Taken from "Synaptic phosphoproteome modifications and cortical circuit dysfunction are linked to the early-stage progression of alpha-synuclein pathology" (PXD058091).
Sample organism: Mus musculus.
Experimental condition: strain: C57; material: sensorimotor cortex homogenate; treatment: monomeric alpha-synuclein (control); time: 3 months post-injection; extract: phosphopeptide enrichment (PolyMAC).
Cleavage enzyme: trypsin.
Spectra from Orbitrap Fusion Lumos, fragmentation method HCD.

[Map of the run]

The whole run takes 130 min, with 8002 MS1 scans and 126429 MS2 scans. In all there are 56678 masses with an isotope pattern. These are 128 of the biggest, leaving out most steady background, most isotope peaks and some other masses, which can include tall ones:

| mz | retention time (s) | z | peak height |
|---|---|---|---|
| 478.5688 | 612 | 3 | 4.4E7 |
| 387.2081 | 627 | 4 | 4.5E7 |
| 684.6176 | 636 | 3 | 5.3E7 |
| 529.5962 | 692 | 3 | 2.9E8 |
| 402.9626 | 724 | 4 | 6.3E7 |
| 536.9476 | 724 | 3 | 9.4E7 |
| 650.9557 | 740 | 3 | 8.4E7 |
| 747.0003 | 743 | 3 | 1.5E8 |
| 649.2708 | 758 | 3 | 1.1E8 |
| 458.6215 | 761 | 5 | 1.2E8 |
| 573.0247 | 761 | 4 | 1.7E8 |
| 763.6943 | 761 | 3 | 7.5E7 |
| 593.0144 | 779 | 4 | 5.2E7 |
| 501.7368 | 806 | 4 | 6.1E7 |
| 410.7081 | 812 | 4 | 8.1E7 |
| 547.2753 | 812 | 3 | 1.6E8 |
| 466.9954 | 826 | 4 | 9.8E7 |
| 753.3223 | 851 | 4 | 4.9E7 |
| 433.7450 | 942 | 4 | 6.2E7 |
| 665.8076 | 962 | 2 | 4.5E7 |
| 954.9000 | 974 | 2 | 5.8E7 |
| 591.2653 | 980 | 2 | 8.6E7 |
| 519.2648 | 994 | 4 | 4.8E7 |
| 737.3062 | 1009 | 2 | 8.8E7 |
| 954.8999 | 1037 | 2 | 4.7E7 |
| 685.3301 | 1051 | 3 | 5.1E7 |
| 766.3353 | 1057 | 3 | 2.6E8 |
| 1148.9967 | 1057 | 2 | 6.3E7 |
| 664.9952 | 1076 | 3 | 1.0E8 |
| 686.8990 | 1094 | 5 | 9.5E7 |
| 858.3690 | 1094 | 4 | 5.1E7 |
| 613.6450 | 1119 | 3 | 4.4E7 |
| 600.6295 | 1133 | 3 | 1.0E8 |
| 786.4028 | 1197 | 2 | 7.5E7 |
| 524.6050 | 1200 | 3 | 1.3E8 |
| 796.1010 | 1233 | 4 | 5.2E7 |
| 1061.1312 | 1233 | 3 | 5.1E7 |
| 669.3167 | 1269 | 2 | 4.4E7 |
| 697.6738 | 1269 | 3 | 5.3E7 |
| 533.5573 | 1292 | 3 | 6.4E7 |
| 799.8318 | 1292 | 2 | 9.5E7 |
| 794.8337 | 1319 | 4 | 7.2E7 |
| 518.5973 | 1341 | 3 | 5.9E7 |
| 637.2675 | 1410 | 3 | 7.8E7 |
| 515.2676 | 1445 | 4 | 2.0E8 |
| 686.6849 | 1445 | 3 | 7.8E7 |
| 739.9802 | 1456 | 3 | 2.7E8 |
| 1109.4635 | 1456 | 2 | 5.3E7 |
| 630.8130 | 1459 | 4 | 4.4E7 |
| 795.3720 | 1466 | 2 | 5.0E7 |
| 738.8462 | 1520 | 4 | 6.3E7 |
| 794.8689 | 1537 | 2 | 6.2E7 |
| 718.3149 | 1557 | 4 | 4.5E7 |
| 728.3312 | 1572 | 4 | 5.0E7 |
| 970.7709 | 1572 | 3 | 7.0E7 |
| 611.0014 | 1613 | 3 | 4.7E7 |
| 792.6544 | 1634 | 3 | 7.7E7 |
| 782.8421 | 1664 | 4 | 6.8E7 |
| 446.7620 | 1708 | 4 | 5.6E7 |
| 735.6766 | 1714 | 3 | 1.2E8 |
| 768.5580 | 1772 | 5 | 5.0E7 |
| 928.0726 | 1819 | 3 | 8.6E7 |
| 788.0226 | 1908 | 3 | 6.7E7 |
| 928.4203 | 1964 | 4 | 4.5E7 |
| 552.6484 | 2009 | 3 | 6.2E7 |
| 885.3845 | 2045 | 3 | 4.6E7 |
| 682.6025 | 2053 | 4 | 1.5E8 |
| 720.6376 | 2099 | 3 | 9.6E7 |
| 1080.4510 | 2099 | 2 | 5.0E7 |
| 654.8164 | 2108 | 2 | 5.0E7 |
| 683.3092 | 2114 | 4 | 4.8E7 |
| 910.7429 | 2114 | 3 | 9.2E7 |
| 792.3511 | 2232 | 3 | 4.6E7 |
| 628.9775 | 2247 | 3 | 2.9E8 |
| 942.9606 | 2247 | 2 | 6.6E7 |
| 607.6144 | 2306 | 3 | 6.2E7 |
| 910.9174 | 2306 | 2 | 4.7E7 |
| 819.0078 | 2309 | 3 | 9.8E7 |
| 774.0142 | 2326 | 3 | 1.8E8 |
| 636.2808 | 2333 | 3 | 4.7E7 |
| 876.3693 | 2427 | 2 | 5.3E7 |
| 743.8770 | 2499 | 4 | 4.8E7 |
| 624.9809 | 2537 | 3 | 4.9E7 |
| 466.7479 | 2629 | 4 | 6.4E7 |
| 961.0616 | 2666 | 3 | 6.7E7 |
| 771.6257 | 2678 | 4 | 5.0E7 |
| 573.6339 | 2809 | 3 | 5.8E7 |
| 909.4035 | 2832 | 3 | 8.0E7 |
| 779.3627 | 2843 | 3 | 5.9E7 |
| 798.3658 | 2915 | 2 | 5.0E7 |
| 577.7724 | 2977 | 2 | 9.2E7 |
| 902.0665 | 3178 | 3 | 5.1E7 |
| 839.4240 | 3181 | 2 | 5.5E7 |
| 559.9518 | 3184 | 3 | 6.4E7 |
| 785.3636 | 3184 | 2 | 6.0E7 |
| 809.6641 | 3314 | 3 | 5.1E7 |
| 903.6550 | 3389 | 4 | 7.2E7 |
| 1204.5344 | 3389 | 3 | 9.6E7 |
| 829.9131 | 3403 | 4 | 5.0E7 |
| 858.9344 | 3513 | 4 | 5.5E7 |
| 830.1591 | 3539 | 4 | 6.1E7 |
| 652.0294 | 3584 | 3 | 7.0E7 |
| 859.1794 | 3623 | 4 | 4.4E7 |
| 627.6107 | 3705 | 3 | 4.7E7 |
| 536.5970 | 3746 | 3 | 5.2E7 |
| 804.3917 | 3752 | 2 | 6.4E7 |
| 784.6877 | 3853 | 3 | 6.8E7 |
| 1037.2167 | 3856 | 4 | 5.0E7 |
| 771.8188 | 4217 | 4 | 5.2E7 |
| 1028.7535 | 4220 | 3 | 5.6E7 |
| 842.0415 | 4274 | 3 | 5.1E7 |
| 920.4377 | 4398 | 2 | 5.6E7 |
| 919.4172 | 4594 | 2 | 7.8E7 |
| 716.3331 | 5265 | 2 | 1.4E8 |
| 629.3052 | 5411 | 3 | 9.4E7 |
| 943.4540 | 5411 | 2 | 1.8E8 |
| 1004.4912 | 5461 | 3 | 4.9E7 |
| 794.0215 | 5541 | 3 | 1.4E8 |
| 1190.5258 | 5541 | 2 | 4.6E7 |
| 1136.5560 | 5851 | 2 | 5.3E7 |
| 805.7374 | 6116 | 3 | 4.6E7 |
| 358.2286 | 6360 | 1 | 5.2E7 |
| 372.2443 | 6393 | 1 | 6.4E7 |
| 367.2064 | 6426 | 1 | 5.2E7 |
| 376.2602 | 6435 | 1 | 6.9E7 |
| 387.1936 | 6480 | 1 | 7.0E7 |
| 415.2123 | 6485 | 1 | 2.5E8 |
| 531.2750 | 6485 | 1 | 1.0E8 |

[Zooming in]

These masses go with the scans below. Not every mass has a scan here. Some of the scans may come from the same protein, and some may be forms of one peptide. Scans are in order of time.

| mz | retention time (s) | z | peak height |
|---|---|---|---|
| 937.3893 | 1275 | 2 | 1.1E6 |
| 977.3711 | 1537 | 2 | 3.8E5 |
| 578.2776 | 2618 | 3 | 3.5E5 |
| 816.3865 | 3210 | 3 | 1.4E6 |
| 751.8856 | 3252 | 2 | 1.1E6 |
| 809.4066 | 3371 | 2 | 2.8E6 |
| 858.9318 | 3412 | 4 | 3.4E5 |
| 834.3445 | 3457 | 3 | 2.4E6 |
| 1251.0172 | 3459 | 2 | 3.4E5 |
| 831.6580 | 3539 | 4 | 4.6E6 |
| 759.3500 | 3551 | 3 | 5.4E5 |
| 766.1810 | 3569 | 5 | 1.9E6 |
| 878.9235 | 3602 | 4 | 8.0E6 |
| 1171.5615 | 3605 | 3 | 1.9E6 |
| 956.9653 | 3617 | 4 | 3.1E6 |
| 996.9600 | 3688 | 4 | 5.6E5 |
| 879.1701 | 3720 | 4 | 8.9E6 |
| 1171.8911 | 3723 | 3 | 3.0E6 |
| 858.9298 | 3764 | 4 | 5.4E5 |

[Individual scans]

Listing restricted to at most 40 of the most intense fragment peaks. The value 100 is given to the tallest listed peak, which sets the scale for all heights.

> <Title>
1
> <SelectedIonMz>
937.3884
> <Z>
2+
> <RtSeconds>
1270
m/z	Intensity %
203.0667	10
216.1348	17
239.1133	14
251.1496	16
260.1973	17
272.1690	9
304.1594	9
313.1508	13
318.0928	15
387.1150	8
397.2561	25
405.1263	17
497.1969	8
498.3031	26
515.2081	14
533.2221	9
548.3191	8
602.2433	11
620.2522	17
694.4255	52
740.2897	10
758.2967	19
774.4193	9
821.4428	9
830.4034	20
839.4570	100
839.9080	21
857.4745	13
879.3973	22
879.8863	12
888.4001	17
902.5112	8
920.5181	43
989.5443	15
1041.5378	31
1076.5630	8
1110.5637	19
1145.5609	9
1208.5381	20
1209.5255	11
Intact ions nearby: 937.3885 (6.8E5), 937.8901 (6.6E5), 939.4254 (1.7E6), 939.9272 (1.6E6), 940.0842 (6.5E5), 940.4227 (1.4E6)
Annotated peaks: b2 = 203.0667 | int(SK) = 216.1348 | int(TH) = 239.1133 | int(HL) = 251.1496 | y2 = 260.1973 | b3 = 318.0928 | b4-H2O = 387.1150 | y3 = 397.2561 | b4 = 405.1263 | y4 = 498.3031 | b5-H2O = 515.2081 | b5 = 533.2221 | int(PVTHL) = 548.3191 | b6-H3PO4 = 602.2433 | y6 = 694.4255 | precursor-H3PO4++ = 888.4001 | y8-H2O = 902.5112 | y8 = 920.5181 | y9-H3PO4 = 989.5443
Peptide call: SDDSKS[Phospho]SS[Phospho]PEPVTHLK, 55%; or SDDSKSS[Phospho]S[Phospho]PEPVTHLK, 30%; or SDDS[Phospho]KSSS[Phospho]PEPVTHLK, 10%
Protein: Rho GTPase-activating protein 1 (Arhgap1, Q5FWK3)

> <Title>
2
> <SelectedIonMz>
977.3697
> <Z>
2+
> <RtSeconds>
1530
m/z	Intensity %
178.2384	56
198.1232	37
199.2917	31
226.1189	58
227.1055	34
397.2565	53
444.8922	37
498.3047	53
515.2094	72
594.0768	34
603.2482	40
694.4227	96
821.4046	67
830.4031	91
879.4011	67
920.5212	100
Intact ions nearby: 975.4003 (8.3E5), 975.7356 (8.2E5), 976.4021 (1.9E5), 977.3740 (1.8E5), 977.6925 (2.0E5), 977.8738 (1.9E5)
Annotated peaks: y3 = 397.2565 | y4 = 498.3047 | b5-H3PO4 = 515.2094 | y6 = 694.4227 | y8 = 920.5212
Peptide call: S[Phospho]DDSKS[Phospho]SS[Phospho]PEPVTHLK, 20%; or S[Phospho]DDSKSS[Phospho]S[Phospho]PEPVTHLK, 15%; or S[Phospho]DDS[Phospho]KSSS[Phospho]PEPVTHLK, 15%; or SDDS[Phospho]KSS[Phospho]S[Phospho]PEPVTHLK, 10%
Protein: Rho GTPase-activating protein 1 (Arhgap1, Q5FWK3), if the peptide is right

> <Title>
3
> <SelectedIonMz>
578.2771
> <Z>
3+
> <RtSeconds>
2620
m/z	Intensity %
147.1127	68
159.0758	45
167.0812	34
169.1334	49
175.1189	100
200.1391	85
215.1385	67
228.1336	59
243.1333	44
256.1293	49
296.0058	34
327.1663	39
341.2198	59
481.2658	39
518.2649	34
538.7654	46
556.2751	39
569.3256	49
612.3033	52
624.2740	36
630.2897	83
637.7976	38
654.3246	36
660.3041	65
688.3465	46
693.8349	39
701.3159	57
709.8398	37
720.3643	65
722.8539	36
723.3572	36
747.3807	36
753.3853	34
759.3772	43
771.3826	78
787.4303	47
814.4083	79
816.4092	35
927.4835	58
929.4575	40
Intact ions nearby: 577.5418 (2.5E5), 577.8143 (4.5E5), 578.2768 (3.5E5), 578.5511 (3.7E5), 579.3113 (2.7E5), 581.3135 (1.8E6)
Annotated peaks: b2 = 159.0758 | y1 = 175.1189 | y10++ = 538.7654 | y11++ = 612.3033 | y12++ = 693.8349 | y9 = 929.4575
Peptide call: TGTSYFFGGC[Carbamidomethyl]PKPASR, 90%
Protein: Contactin-associated protein 1 (Cntnap1, O54991)

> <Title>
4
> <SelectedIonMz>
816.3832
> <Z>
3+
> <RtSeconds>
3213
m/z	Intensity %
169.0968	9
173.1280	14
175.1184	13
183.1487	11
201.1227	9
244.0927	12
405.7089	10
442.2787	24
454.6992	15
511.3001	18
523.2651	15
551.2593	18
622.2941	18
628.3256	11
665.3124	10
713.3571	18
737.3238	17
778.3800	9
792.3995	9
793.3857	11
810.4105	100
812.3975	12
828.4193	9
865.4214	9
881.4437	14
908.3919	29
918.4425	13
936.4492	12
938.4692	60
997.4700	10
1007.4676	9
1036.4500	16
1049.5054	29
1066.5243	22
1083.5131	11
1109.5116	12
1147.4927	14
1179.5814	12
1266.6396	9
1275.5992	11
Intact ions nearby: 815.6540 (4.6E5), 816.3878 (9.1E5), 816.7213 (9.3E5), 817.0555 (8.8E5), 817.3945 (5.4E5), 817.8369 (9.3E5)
Annotated peaks: int(AP) = 169.0968 | int(SI-CO) = 173.1280 | y1 = 175.1184 | int(SI) = 201.1227 | int(DQ) = 244.0927 | y8-H3PO4++ = 405.7089 | y4 = 442.2787 | y8++ = 454.6992 | y5-H3PO4 = 511.3001 | a5 = 523.2651 | b5 = 551.2593 | b6 = 622.2941 | y7-H3PO4 = 713.3571 | b7 = 737.3238 | y8-H3PO4 = 810.4105 | b8 = 865.4214 | y9-H3PO4 = 881.4437 | y8 = 908.3919 | b9-H2O = 918.4425 | b9 = 936.4492 | y10-H3PO4 = 938.4692 | y10 = 1036.4500 | y11-H3PO4 = 1066.5243 | y11-NH3 = 1147.4927 | y13-H3PO4 = 1266.6396
Peptide call: LGDQHADKAFSIQGAPSDS[Phospho]GPLR, 98%
Protein: Amphiphysin (Amph, Q7TQF7)

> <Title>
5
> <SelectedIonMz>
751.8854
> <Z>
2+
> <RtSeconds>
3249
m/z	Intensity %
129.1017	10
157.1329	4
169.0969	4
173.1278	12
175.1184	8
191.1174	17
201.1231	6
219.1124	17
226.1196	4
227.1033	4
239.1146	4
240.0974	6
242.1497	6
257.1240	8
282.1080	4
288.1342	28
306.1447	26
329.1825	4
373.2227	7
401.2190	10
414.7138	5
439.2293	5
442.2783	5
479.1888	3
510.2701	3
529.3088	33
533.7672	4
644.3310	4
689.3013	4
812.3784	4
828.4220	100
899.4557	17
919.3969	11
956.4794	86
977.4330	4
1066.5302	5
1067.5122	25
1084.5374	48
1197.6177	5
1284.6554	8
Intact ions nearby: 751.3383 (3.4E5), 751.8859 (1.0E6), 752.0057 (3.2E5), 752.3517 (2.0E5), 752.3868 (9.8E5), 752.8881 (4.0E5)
Annotated peaks: int(AP) = 169.0969 | int(SI-CO) = 173.1278 | y1 = 175.1184 | a2 = 191.1174 | int(SI) = 201.1231 | b2 = 219.1124 | int(GAP) = 226.1196 | int(IQ) = 242.1497 | int(QGA) = 257.1240 | b3-H2O = 288.1342 | b3 = 306.1447 | int(SIQ) = 329.1825 | b4-H2O = 401.2190 | y8++ = 414.7138 | y4 = 442.2783 | y5 = 529.3088 | y11-H2O++ = 533.7672 | y6 = 644.3310 | y8 = 828.4220 | y9 = 899.4557 | y10 = 956.4794 | y11-H2O = 1066.5302 | y11-NH3 = 1067.5122 | y11 = 1084.5374 | y12 = 1197.6177 | y13 = 1284.6554
Peptide call: AFSIQGAPSDSGPLR, 99%
Protein: Amphiphysin (Amph, Q7TQF7)

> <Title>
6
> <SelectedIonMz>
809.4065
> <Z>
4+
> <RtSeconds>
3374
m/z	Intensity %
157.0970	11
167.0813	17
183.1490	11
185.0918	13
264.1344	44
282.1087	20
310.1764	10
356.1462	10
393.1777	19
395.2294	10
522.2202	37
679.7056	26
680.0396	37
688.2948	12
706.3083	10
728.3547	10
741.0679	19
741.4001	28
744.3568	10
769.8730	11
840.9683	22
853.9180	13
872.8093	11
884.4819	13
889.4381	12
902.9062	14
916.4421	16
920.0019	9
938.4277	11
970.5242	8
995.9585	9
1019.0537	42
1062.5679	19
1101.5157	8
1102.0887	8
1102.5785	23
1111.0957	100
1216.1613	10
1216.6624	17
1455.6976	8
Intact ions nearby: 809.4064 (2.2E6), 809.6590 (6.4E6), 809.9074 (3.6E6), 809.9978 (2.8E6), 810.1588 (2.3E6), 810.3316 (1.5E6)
Annotated peaks: int(PS-CO) = 157.0970 | b2-H3PO4 = 167.0813 | int(PS) = 185.0918 | b3-H3PO4 = 264.1344 | int(PEE) = 356.1462 | b4-H3PO4 = 393.1777 | int(PSPL) = 395.2294 | b5-H3PO4 = 522.2202 | y20+++ = 679.7056 | y20+++ isotope = 680.0396 | b7-H3PO4 = 706.3083 | y22+++ = 741.0679 | y22+++ isotope = 741.4001 | y16++ = 840.9683 | y17++ = 884.4819 | b9-H3PO4 = 916.4421 | y18++ = 920.0019 | y19++ = 970.5242 | y20++ = 1019.0537 | y21++ = 1062.5679 | y22-H2O++ = 1102.0887 | y22-NH3++ = 1102.5785 | y22++ = 1111.0957 | y24++ = 1216.1613 | y24++ isotope = 1216.6624
Peptide call: S[Phospho]PPEEPSPLPSPTASPNHTLAPASPAPVRPR, 75%; or SPPEEPS[Phospho]PLPSPTASPNHTLAPASPAPVRPR, 10%
Protein: Amphiphysin (Amph, Q7TQF7)

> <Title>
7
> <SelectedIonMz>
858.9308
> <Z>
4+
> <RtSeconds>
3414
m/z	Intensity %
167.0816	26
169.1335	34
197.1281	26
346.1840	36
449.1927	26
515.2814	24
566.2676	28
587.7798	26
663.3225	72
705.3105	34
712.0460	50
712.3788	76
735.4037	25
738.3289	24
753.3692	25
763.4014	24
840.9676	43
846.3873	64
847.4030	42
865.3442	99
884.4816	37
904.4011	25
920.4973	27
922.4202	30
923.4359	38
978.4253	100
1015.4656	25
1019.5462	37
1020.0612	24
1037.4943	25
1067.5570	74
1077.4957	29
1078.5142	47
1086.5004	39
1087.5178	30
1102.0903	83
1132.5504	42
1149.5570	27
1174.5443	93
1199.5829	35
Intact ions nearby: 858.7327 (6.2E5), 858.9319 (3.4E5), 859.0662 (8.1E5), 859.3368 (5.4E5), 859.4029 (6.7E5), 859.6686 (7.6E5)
Annotated peaks: b7 = 738.3289 | y16++ = 840.9676 | y17++ = 884.4816 | b9-H2O = 904.4011 | b9 = 922.4202 | y22-H3PO4++ = 1102.0903 | b11 = 1132.5504
Peptide call: TPSPPEEPSPLPS[Phospho]PTASPNHTLAPASPAPVRPR, 50%; or TPSPPEEPSPLPSPT[Phospho]ASPNHTLAPASPAPVRPR, 5%
Protein: Amphiphysin (Amph, Q7TQF7), if the peptide is right

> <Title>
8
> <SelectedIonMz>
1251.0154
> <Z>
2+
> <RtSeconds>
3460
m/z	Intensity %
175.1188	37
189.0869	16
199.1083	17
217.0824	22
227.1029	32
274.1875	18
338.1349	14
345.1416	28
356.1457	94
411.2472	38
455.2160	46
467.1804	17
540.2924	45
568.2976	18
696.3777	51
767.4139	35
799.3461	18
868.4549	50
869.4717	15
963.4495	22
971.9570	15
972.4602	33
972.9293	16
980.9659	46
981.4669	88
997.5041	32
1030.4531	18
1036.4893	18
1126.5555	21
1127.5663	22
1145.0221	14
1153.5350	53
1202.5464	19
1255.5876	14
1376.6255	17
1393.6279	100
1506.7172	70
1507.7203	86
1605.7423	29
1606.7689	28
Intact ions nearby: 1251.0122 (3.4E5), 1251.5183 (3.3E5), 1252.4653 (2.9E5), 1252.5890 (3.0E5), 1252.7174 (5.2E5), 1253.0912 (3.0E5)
Annotated peaks: y1 = 175.1188 | a2 = 189.0869 | b2 = 217.0824 | y2 = 274.1875 | int(PEE-H2O) = 338.1349 | b3 = 345.1416 | int(PEE) = 356.1457 | y3 = 411.2472 | int(PEEV) = 455.2160 | y4 = 540.2924 | int(PEEVL) = 568.2976 | y6 = 696.3777 | y7 = 767.4139 | b7 = 799.3461 | y8 = 868.4549 | y9 = 997.5041 | y10 = 1126.5555 | y10 isotope = 1127.5663 | y11 = 1255.5876
Peptide call: SEQPEEVLS[Phospho]S[Phospho]EEETAGVEHVR, 99%
Protein: Receptor-type tyrosine-protein phosphatase N2 (Ptprn2, P80560)

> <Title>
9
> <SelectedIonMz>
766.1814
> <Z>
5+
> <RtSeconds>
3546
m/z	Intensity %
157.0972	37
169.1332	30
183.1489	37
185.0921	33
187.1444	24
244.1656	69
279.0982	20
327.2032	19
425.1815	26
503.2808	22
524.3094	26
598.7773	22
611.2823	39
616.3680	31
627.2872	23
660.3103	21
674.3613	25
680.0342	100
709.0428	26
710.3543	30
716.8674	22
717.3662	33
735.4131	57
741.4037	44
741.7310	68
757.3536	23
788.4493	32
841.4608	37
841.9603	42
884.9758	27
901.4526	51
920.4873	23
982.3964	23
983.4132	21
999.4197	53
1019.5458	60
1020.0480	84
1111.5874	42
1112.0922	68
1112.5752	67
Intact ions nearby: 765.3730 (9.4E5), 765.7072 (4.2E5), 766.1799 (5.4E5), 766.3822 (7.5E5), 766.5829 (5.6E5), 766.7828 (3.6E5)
Annotated peaks: y10++ = 524.3094 | y12++ = 616.3680 | b6-H2O = 660.3103 | y14++ = 735.4131 | b7-H2O = 757.3536 | y16++ = 841.4608 | y16++ isotope = 841.9603
Peptide call: IAKT[Phospho]PSPPEEPSPLPSPTAS[Phospho]PN[Deamidated]HTLAPASPAPVRPR as its M+1 isotope, 30%; or IAKT[Phospho]PS[Phospho]PPEEPSPLPSPTASPNHTLAPASPAPVRPR as its M+2 isotope, 5%
Protein: Amphiphysin (Amph, Q7TQF7), if the peptide is right

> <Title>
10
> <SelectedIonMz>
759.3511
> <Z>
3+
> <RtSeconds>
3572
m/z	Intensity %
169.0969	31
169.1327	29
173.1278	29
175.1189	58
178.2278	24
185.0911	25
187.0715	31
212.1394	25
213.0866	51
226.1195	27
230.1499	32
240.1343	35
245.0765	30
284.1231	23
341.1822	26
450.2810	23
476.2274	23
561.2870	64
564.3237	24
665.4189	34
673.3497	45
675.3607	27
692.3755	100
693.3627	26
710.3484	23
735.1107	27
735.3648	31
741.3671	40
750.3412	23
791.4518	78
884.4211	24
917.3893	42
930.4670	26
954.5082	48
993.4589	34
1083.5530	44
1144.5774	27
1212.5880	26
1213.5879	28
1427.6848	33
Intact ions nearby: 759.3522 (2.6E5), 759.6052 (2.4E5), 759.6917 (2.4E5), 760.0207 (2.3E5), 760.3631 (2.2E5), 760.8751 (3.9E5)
Annotated peaks: y1 = 175.1189 | b2 = 187.0715 | y3 = 450.2810 | y4 = 564.3237 | y5-NH3 = 675.3607 | y5 = 692.3755 | y11-H2O++ = 735.3648 | y6 = 791.4518 | b8 = 917.3893 | y14++ = 930.4670 | y7 = 954.5082 | y8 = 1083.5530 | y9 = 1212.5880 | y9 isotope = 1213.5879
Peptide call: ADETKDEQFEEYVQNFKR, 90%
Protein: Amphiphysin (Amph, Q7TQF7)

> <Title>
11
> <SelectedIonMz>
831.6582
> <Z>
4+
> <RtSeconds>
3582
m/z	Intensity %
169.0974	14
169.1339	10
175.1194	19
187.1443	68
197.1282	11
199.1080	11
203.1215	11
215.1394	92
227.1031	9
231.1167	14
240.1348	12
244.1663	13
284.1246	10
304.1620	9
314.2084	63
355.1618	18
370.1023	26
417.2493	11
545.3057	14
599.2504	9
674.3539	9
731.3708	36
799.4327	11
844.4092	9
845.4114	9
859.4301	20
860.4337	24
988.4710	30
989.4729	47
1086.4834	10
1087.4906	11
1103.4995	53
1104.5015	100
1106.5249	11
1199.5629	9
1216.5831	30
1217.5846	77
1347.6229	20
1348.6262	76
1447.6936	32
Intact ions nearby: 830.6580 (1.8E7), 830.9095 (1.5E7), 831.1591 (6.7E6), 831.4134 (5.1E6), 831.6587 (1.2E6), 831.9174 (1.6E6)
Annotated peaks: y1 = 175.1194 | y2 = 304.1620 | b12++ = 731.3708 | y17++ = 988.4710 | b11 = 1348.6262
Peptide call: WFEAKEISVEEISPLENAIETM[Oxidation]ELTNER, 60%
Protein: Dedicator of cytokinesis protein 5 (Dock5, B2RY04), if the peptide is right

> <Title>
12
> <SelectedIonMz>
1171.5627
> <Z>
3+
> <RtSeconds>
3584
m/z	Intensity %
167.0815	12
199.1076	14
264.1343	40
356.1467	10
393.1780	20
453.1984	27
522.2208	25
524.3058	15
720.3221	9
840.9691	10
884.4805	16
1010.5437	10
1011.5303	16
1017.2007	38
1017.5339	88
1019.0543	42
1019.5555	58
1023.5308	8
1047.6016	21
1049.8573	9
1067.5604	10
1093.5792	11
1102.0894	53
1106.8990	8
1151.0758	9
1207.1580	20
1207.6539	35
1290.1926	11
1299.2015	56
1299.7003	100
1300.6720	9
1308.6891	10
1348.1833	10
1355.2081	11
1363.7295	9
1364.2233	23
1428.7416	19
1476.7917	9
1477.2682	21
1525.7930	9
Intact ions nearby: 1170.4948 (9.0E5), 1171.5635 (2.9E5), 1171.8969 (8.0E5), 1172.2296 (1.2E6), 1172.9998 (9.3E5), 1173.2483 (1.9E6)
Annotated peaks: b2 = 199.1076 | int(PEE) = 356.1467 | int(PPEE) = 453.1984 | y10++ = 524.3058 | b7-H3PO4 = 720.3221 | y16++ = 840.9691 | y17++ = 884.4805 | y20-NH3++ = 1010.5437 | y20++ = 1019.0543 | y20++ isotope = 1019.5555 | y10 = 1047.6016 | y30+++ = 1049.8573 | y22-H3PO4++ = 1102.0894 | y22++ = 1151.0758 | y24-H3PO4++ = 1207.1580 | y24-H3PO4++ isotope = 1207.6539 | y26-H3PO4++ = 1299.2015 | y26-H3PO4++ isotope = 1299.7003 | y26++ = 1348.1833 | y27-H3PO4++ = 1363.7295 | y27-H3PO4++ isotope = 1364.2233
Peptide call: TPS[Phospho]PPEEPSPLPS[Phospho]PTASPNHTLAPASPAPVRPR, 85%; or T[Phospho]PSPPEEPSPLPS[Phospho]PTASPNHTLAPASPAPVRPR, 5%
Protein: Amphiphysin (Amph, Q7TQF7)

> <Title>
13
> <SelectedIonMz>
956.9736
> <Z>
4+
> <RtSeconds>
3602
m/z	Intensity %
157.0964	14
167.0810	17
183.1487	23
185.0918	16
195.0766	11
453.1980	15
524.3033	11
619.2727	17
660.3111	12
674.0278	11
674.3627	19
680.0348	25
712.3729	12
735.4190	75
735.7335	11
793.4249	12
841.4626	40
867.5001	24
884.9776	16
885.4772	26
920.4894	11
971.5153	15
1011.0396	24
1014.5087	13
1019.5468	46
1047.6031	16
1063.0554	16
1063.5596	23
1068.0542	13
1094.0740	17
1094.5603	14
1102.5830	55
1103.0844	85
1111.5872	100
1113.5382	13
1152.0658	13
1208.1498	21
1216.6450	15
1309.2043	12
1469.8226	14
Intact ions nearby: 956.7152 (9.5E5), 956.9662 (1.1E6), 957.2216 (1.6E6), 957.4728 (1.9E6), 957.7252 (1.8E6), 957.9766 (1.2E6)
Annotated peaks: y10++ = 524.3033 | b6-H3PO4 = 660.3111 | y14++ = 735.4190 | y10 = 1047.6031 | y22-NH3++ = 1102.5830 | y22-NH3++ isotope = 1103.0844 | y14 = 1469.8226
Peptide call: IAKT[Phospho]PS[Phospho]PPEEPSPLPSPTASPNHTLAPASPAPVRPR, 15%; or IAKT[Phospho]PSPPEEPSPLPSPTAS[Phospho]PNHTLAPASPAPVRPR, 5%; or IAKTPS[Phospho]PPEEPSPLPSPTAS[Phospho]PNHTLAPASPAPVRPR, 5%; or IAKT[Phospho]PSPPEEPSPLPS[Phospho]PTASPNHTLAPASPAPVRPR, 5%
Protein: Amphiphysin (Amph, Q7TQF7), if the peptide is right

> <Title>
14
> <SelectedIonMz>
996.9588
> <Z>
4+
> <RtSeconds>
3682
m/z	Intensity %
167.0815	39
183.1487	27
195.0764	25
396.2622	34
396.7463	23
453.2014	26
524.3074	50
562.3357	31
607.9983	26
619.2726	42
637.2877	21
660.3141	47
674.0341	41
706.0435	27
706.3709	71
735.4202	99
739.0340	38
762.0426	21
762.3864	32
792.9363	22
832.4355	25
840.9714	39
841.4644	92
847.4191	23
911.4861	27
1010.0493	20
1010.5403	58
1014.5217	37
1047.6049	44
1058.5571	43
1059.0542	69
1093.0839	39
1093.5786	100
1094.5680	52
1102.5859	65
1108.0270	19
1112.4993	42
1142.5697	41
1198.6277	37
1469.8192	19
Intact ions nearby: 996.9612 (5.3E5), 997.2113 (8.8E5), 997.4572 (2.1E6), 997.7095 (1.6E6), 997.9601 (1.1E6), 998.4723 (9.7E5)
Compared with scan 12, the neutral mass is about 472.14 Da heavier. The peaks in common include that scan's y10, y10++ and y16++.
Annotated peaks: b4-H3PO4 = 396.2622 | y7++ = 396.7463 | int(PPEE) = 453.2014 | y10++ = 524.3074 | int(PPEEPS) = 637.2877 | b6-H3PO4 = 660.3141 | y20+++ = 706.3709 | y14++ = 735.4202 | y16++ = 840.9714 | y20-H3PO4++ = 1010.0493 | y10 = 1047.6049 | y20++ = 1059.0542 | b10-H3PO4 = 1112.4993 | y23-H3PO4++ = 1198.6277 | y14 = 1469.8192
Peptide call: IAKT[Phospho]PS[Phospho]PPEEPSPLPS[Phospho]PTAS[Phospho]PNHTLAPASPAPVRPR, 55%; or IAKT[Phospho]PS[Phospho]PPEEPS[Phospho]PLPSPTAS[Phospho]PNHTLAPASPAPVRPR, 20%; or IAKT[Phospho]PS[Phospho]PPEEPSPLPS[Phospho]PT[Phospho]ASPNHTLAPASPAPVRPR, 5%
Protein: Amphiphysin (Amph, Q7TQF7)

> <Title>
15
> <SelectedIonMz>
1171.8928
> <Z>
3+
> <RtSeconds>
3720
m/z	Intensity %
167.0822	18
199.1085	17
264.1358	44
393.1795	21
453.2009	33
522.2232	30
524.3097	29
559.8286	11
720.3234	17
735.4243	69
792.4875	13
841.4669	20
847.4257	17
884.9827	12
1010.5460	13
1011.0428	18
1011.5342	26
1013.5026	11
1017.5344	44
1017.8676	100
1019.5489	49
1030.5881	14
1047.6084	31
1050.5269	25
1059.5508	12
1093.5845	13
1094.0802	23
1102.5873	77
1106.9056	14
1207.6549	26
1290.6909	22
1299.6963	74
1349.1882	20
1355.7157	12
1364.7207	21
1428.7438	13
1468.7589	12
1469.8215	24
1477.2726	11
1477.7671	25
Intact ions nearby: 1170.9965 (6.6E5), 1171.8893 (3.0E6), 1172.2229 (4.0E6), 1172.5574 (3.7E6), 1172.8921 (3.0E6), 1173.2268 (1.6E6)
Relative to scan 12, the neutral mass is about 0.99 Da heavier. Shared peaks include scan 12's b2, y10 and y10++. Moved by the same mass, divided by the ion's charge: scan 12's y16++ to 841.4669, y17++ to 884.9827.
Annotated peaks: b2 = 199.1085 | int(PPEE) = 453.2009 | y10++ = 524.3097 | y11++ = 559.8286 | b7-H3PO4 = 720.3234 | y14++ = 735.4243 | y7 = 792.4875 | y16++ = 841.4669 | y17++ = 884.9827 | y20-H3PO4++ = 1010.5460 | y20-H3PO4++ isotope = 1011.0428 | y10-NH3 = 1030.5881 | y10 = 1047.6084 | y20-H2O++ = 1050.5269 | y22-H3PO4++ = 1102.5873 | y24-H3PO4++ = 1207.6549 | y26-H3PO4++ = 1299.6963 | y28-H3PO4++ = 1428.7438 | y29-H3PO4++ = 1477.2726 | y29-H3PO4++ isotope = 1477.7671
Peptide call: TPS[Phospho]PPEEPSPLPSPT[Phospho]ASPN[Deamidated]HTLAPASPAPVRPR, 90%
Protein: Amphiphysin (Amph, Q7TQF7)

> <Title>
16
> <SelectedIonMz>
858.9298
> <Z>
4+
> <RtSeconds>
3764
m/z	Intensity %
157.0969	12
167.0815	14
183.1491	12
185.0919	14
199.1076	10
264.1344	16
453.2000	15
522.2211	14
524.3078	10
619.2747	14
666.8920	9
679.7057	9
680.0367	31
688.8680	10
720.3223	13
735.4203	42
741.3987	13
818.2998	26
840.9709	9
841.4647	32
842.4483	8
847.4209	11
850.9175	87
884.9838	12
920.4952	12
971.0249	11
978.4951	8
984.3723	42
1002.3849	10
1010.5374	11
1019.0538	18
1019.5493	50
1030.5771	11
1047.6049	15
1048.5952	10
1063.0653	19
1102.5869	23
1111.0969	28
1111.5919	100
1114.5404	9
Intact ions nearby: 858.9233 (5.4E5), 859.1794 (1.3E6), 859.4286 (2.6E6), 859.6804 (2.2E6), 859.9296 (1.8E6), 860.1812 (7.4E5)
Relative to scan 12, the neutral mass is about 79.98 Da lighter. Shared peaks include that scan's b2, y10, y10++, y16++ and y20++. Moved by the same mass, divided by the ion's charge: that scan's y22++ to 1111.0969.
Annotated peaks: b2 = 199.1076 | int(PPEE) = 453.2000 | y10++ = 524.3078 | y13++ = 666.8920 | y20+++ = 679.7057 | b7-H3PO4 = 720.3223 | y14++ = 735.4203 | b7 = 818.2998 | y16++ = 840.9709 | b9-H2O = 984.3723 | b9 = 1002.3849 | y20-NH3++ = 1010.5374 | y20++ = 1019.0538 | y10-NH3 = 1030.5771 | y10 = 1047.6049 | y22-NH3++ = 1102.5869 | y22++ = 1111.0969 | b11-H3PO4 = 1114.5404
Peptide call: TPS[Phospho]PPEEPSPLPSPTASPNHTLAPASPAPVRPR, 80%
Protein: Amphiphysin (Amph, Q7TQF7), if the peptide is right

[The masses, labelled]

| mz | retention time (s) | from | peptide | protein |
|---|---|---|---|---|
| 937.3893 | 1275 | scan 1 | SDDSKS[Phospho]SS[Phospho]PEPVTHLK (site uncertain) | Arhgap1 |
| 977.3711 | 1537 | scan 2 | S[Phospho]DDSKS[Phospho]SS[Phospho]PEPVTHLK (only a guess) | Arhgap1, if the peptide is right |
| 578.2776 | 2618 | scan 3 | TGTSYFFGGC[Carbamidomethyl]PKPASR | Cntnap1 |
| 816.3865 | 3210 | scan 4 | LGDQHADKAFSIQGAPSDS[Phospho]GPLR | Amph |
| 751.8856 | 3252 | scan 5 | AFSIQGAPSDSGPLR | Amph |
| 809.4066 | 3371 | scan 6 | S[Phospho]PPEEPSPLPSPTASPNHTLAPASPAPVRPR (site uncertain) | Amph |
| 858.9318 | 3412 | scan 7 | TPSPPEEPSPLPS[Phospho]PTASPNHTLAPASPAPVRPR (uncertain) | Amph, if the peptide is right |
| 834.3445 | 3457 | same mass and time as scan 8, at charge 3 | SEQPEEVLS[Phospho]S[Phospho]EEETAGVEHVR | Ptprn2 |
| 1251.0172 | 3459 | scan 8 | SEQPEEVLS[Phospho]S[Phospho]EEETAGVEHVR | Ptprn2 |
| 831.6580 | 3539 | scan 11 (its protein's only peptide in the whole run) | WFEAKEISVEEISPLENAIETM[Oxidation]ELTNER (uncertain) | Dock5, if the peptide is right (rests on one peptide) |
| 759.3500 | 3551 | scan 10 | ADETKDEQFEEYVQNFKR | Amph |
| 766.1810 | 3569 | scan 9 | IAKT[Phospho]PSPPEEPSPLPSPTAS[Phospho]PN[Deamidated]HTLAPASPAPVRPR as its M+1 isotope (only a guess) | Amph, if the peptide is right |
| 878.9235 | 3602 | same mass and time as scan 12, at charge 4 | TPS[Phospho]PPEEPSPLPS[Phospho]PTASPNHTLAPASPAPVRPR (site uncertain) | Amph |
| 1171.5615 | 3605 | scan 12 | TPS[Phospho]PPEEPSPLPS[Phospho]PTASPNHTLAPASPAPVRPR (site uncertain) | Amph |
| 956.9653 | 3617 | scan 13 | IAKT[Phospho]PS[Phospho]PPEEPSPLPSPTASPNHTLAPASPAPVRPR (only a guess) | Amph, if the peptide is right |
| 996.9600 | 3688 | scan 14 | IAKT[Phospho]PS[Phospho]PPEEPSPLPS[Phospho]PTAS[Phospho]PNHTLAPASPAPVRPR (site uncertain) | Amph |
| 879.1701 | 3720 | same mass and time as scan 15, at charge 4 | TPS[Phospho]PPEEPSPLPSPT[Phospho]ASPN[Deamidated]HTLAPASPAPVRPR | Amph |
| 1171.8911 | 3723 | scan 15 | TPS[Phospho]PPEEPSPLPSPT[Phospho]ASPN[Deamidated]HTLAPASPAPVRPR | Amph |
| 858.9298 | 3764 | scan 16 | TPS[Phospho]PPEEPSPLPSPTASPNHTLAPASPAPVRPR (uncertain) | Amph, if the peptide is right |

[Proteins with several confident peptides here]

- Scans 4, 5, 6, 10, 12, 14 and 15: 6 peptides of Amphiphysin (Amph, Q7TQF7). These scans cover residues 31-48 and 234-292 of its 686 residues. Scans 7, 9, 13 and 16 may belong here too.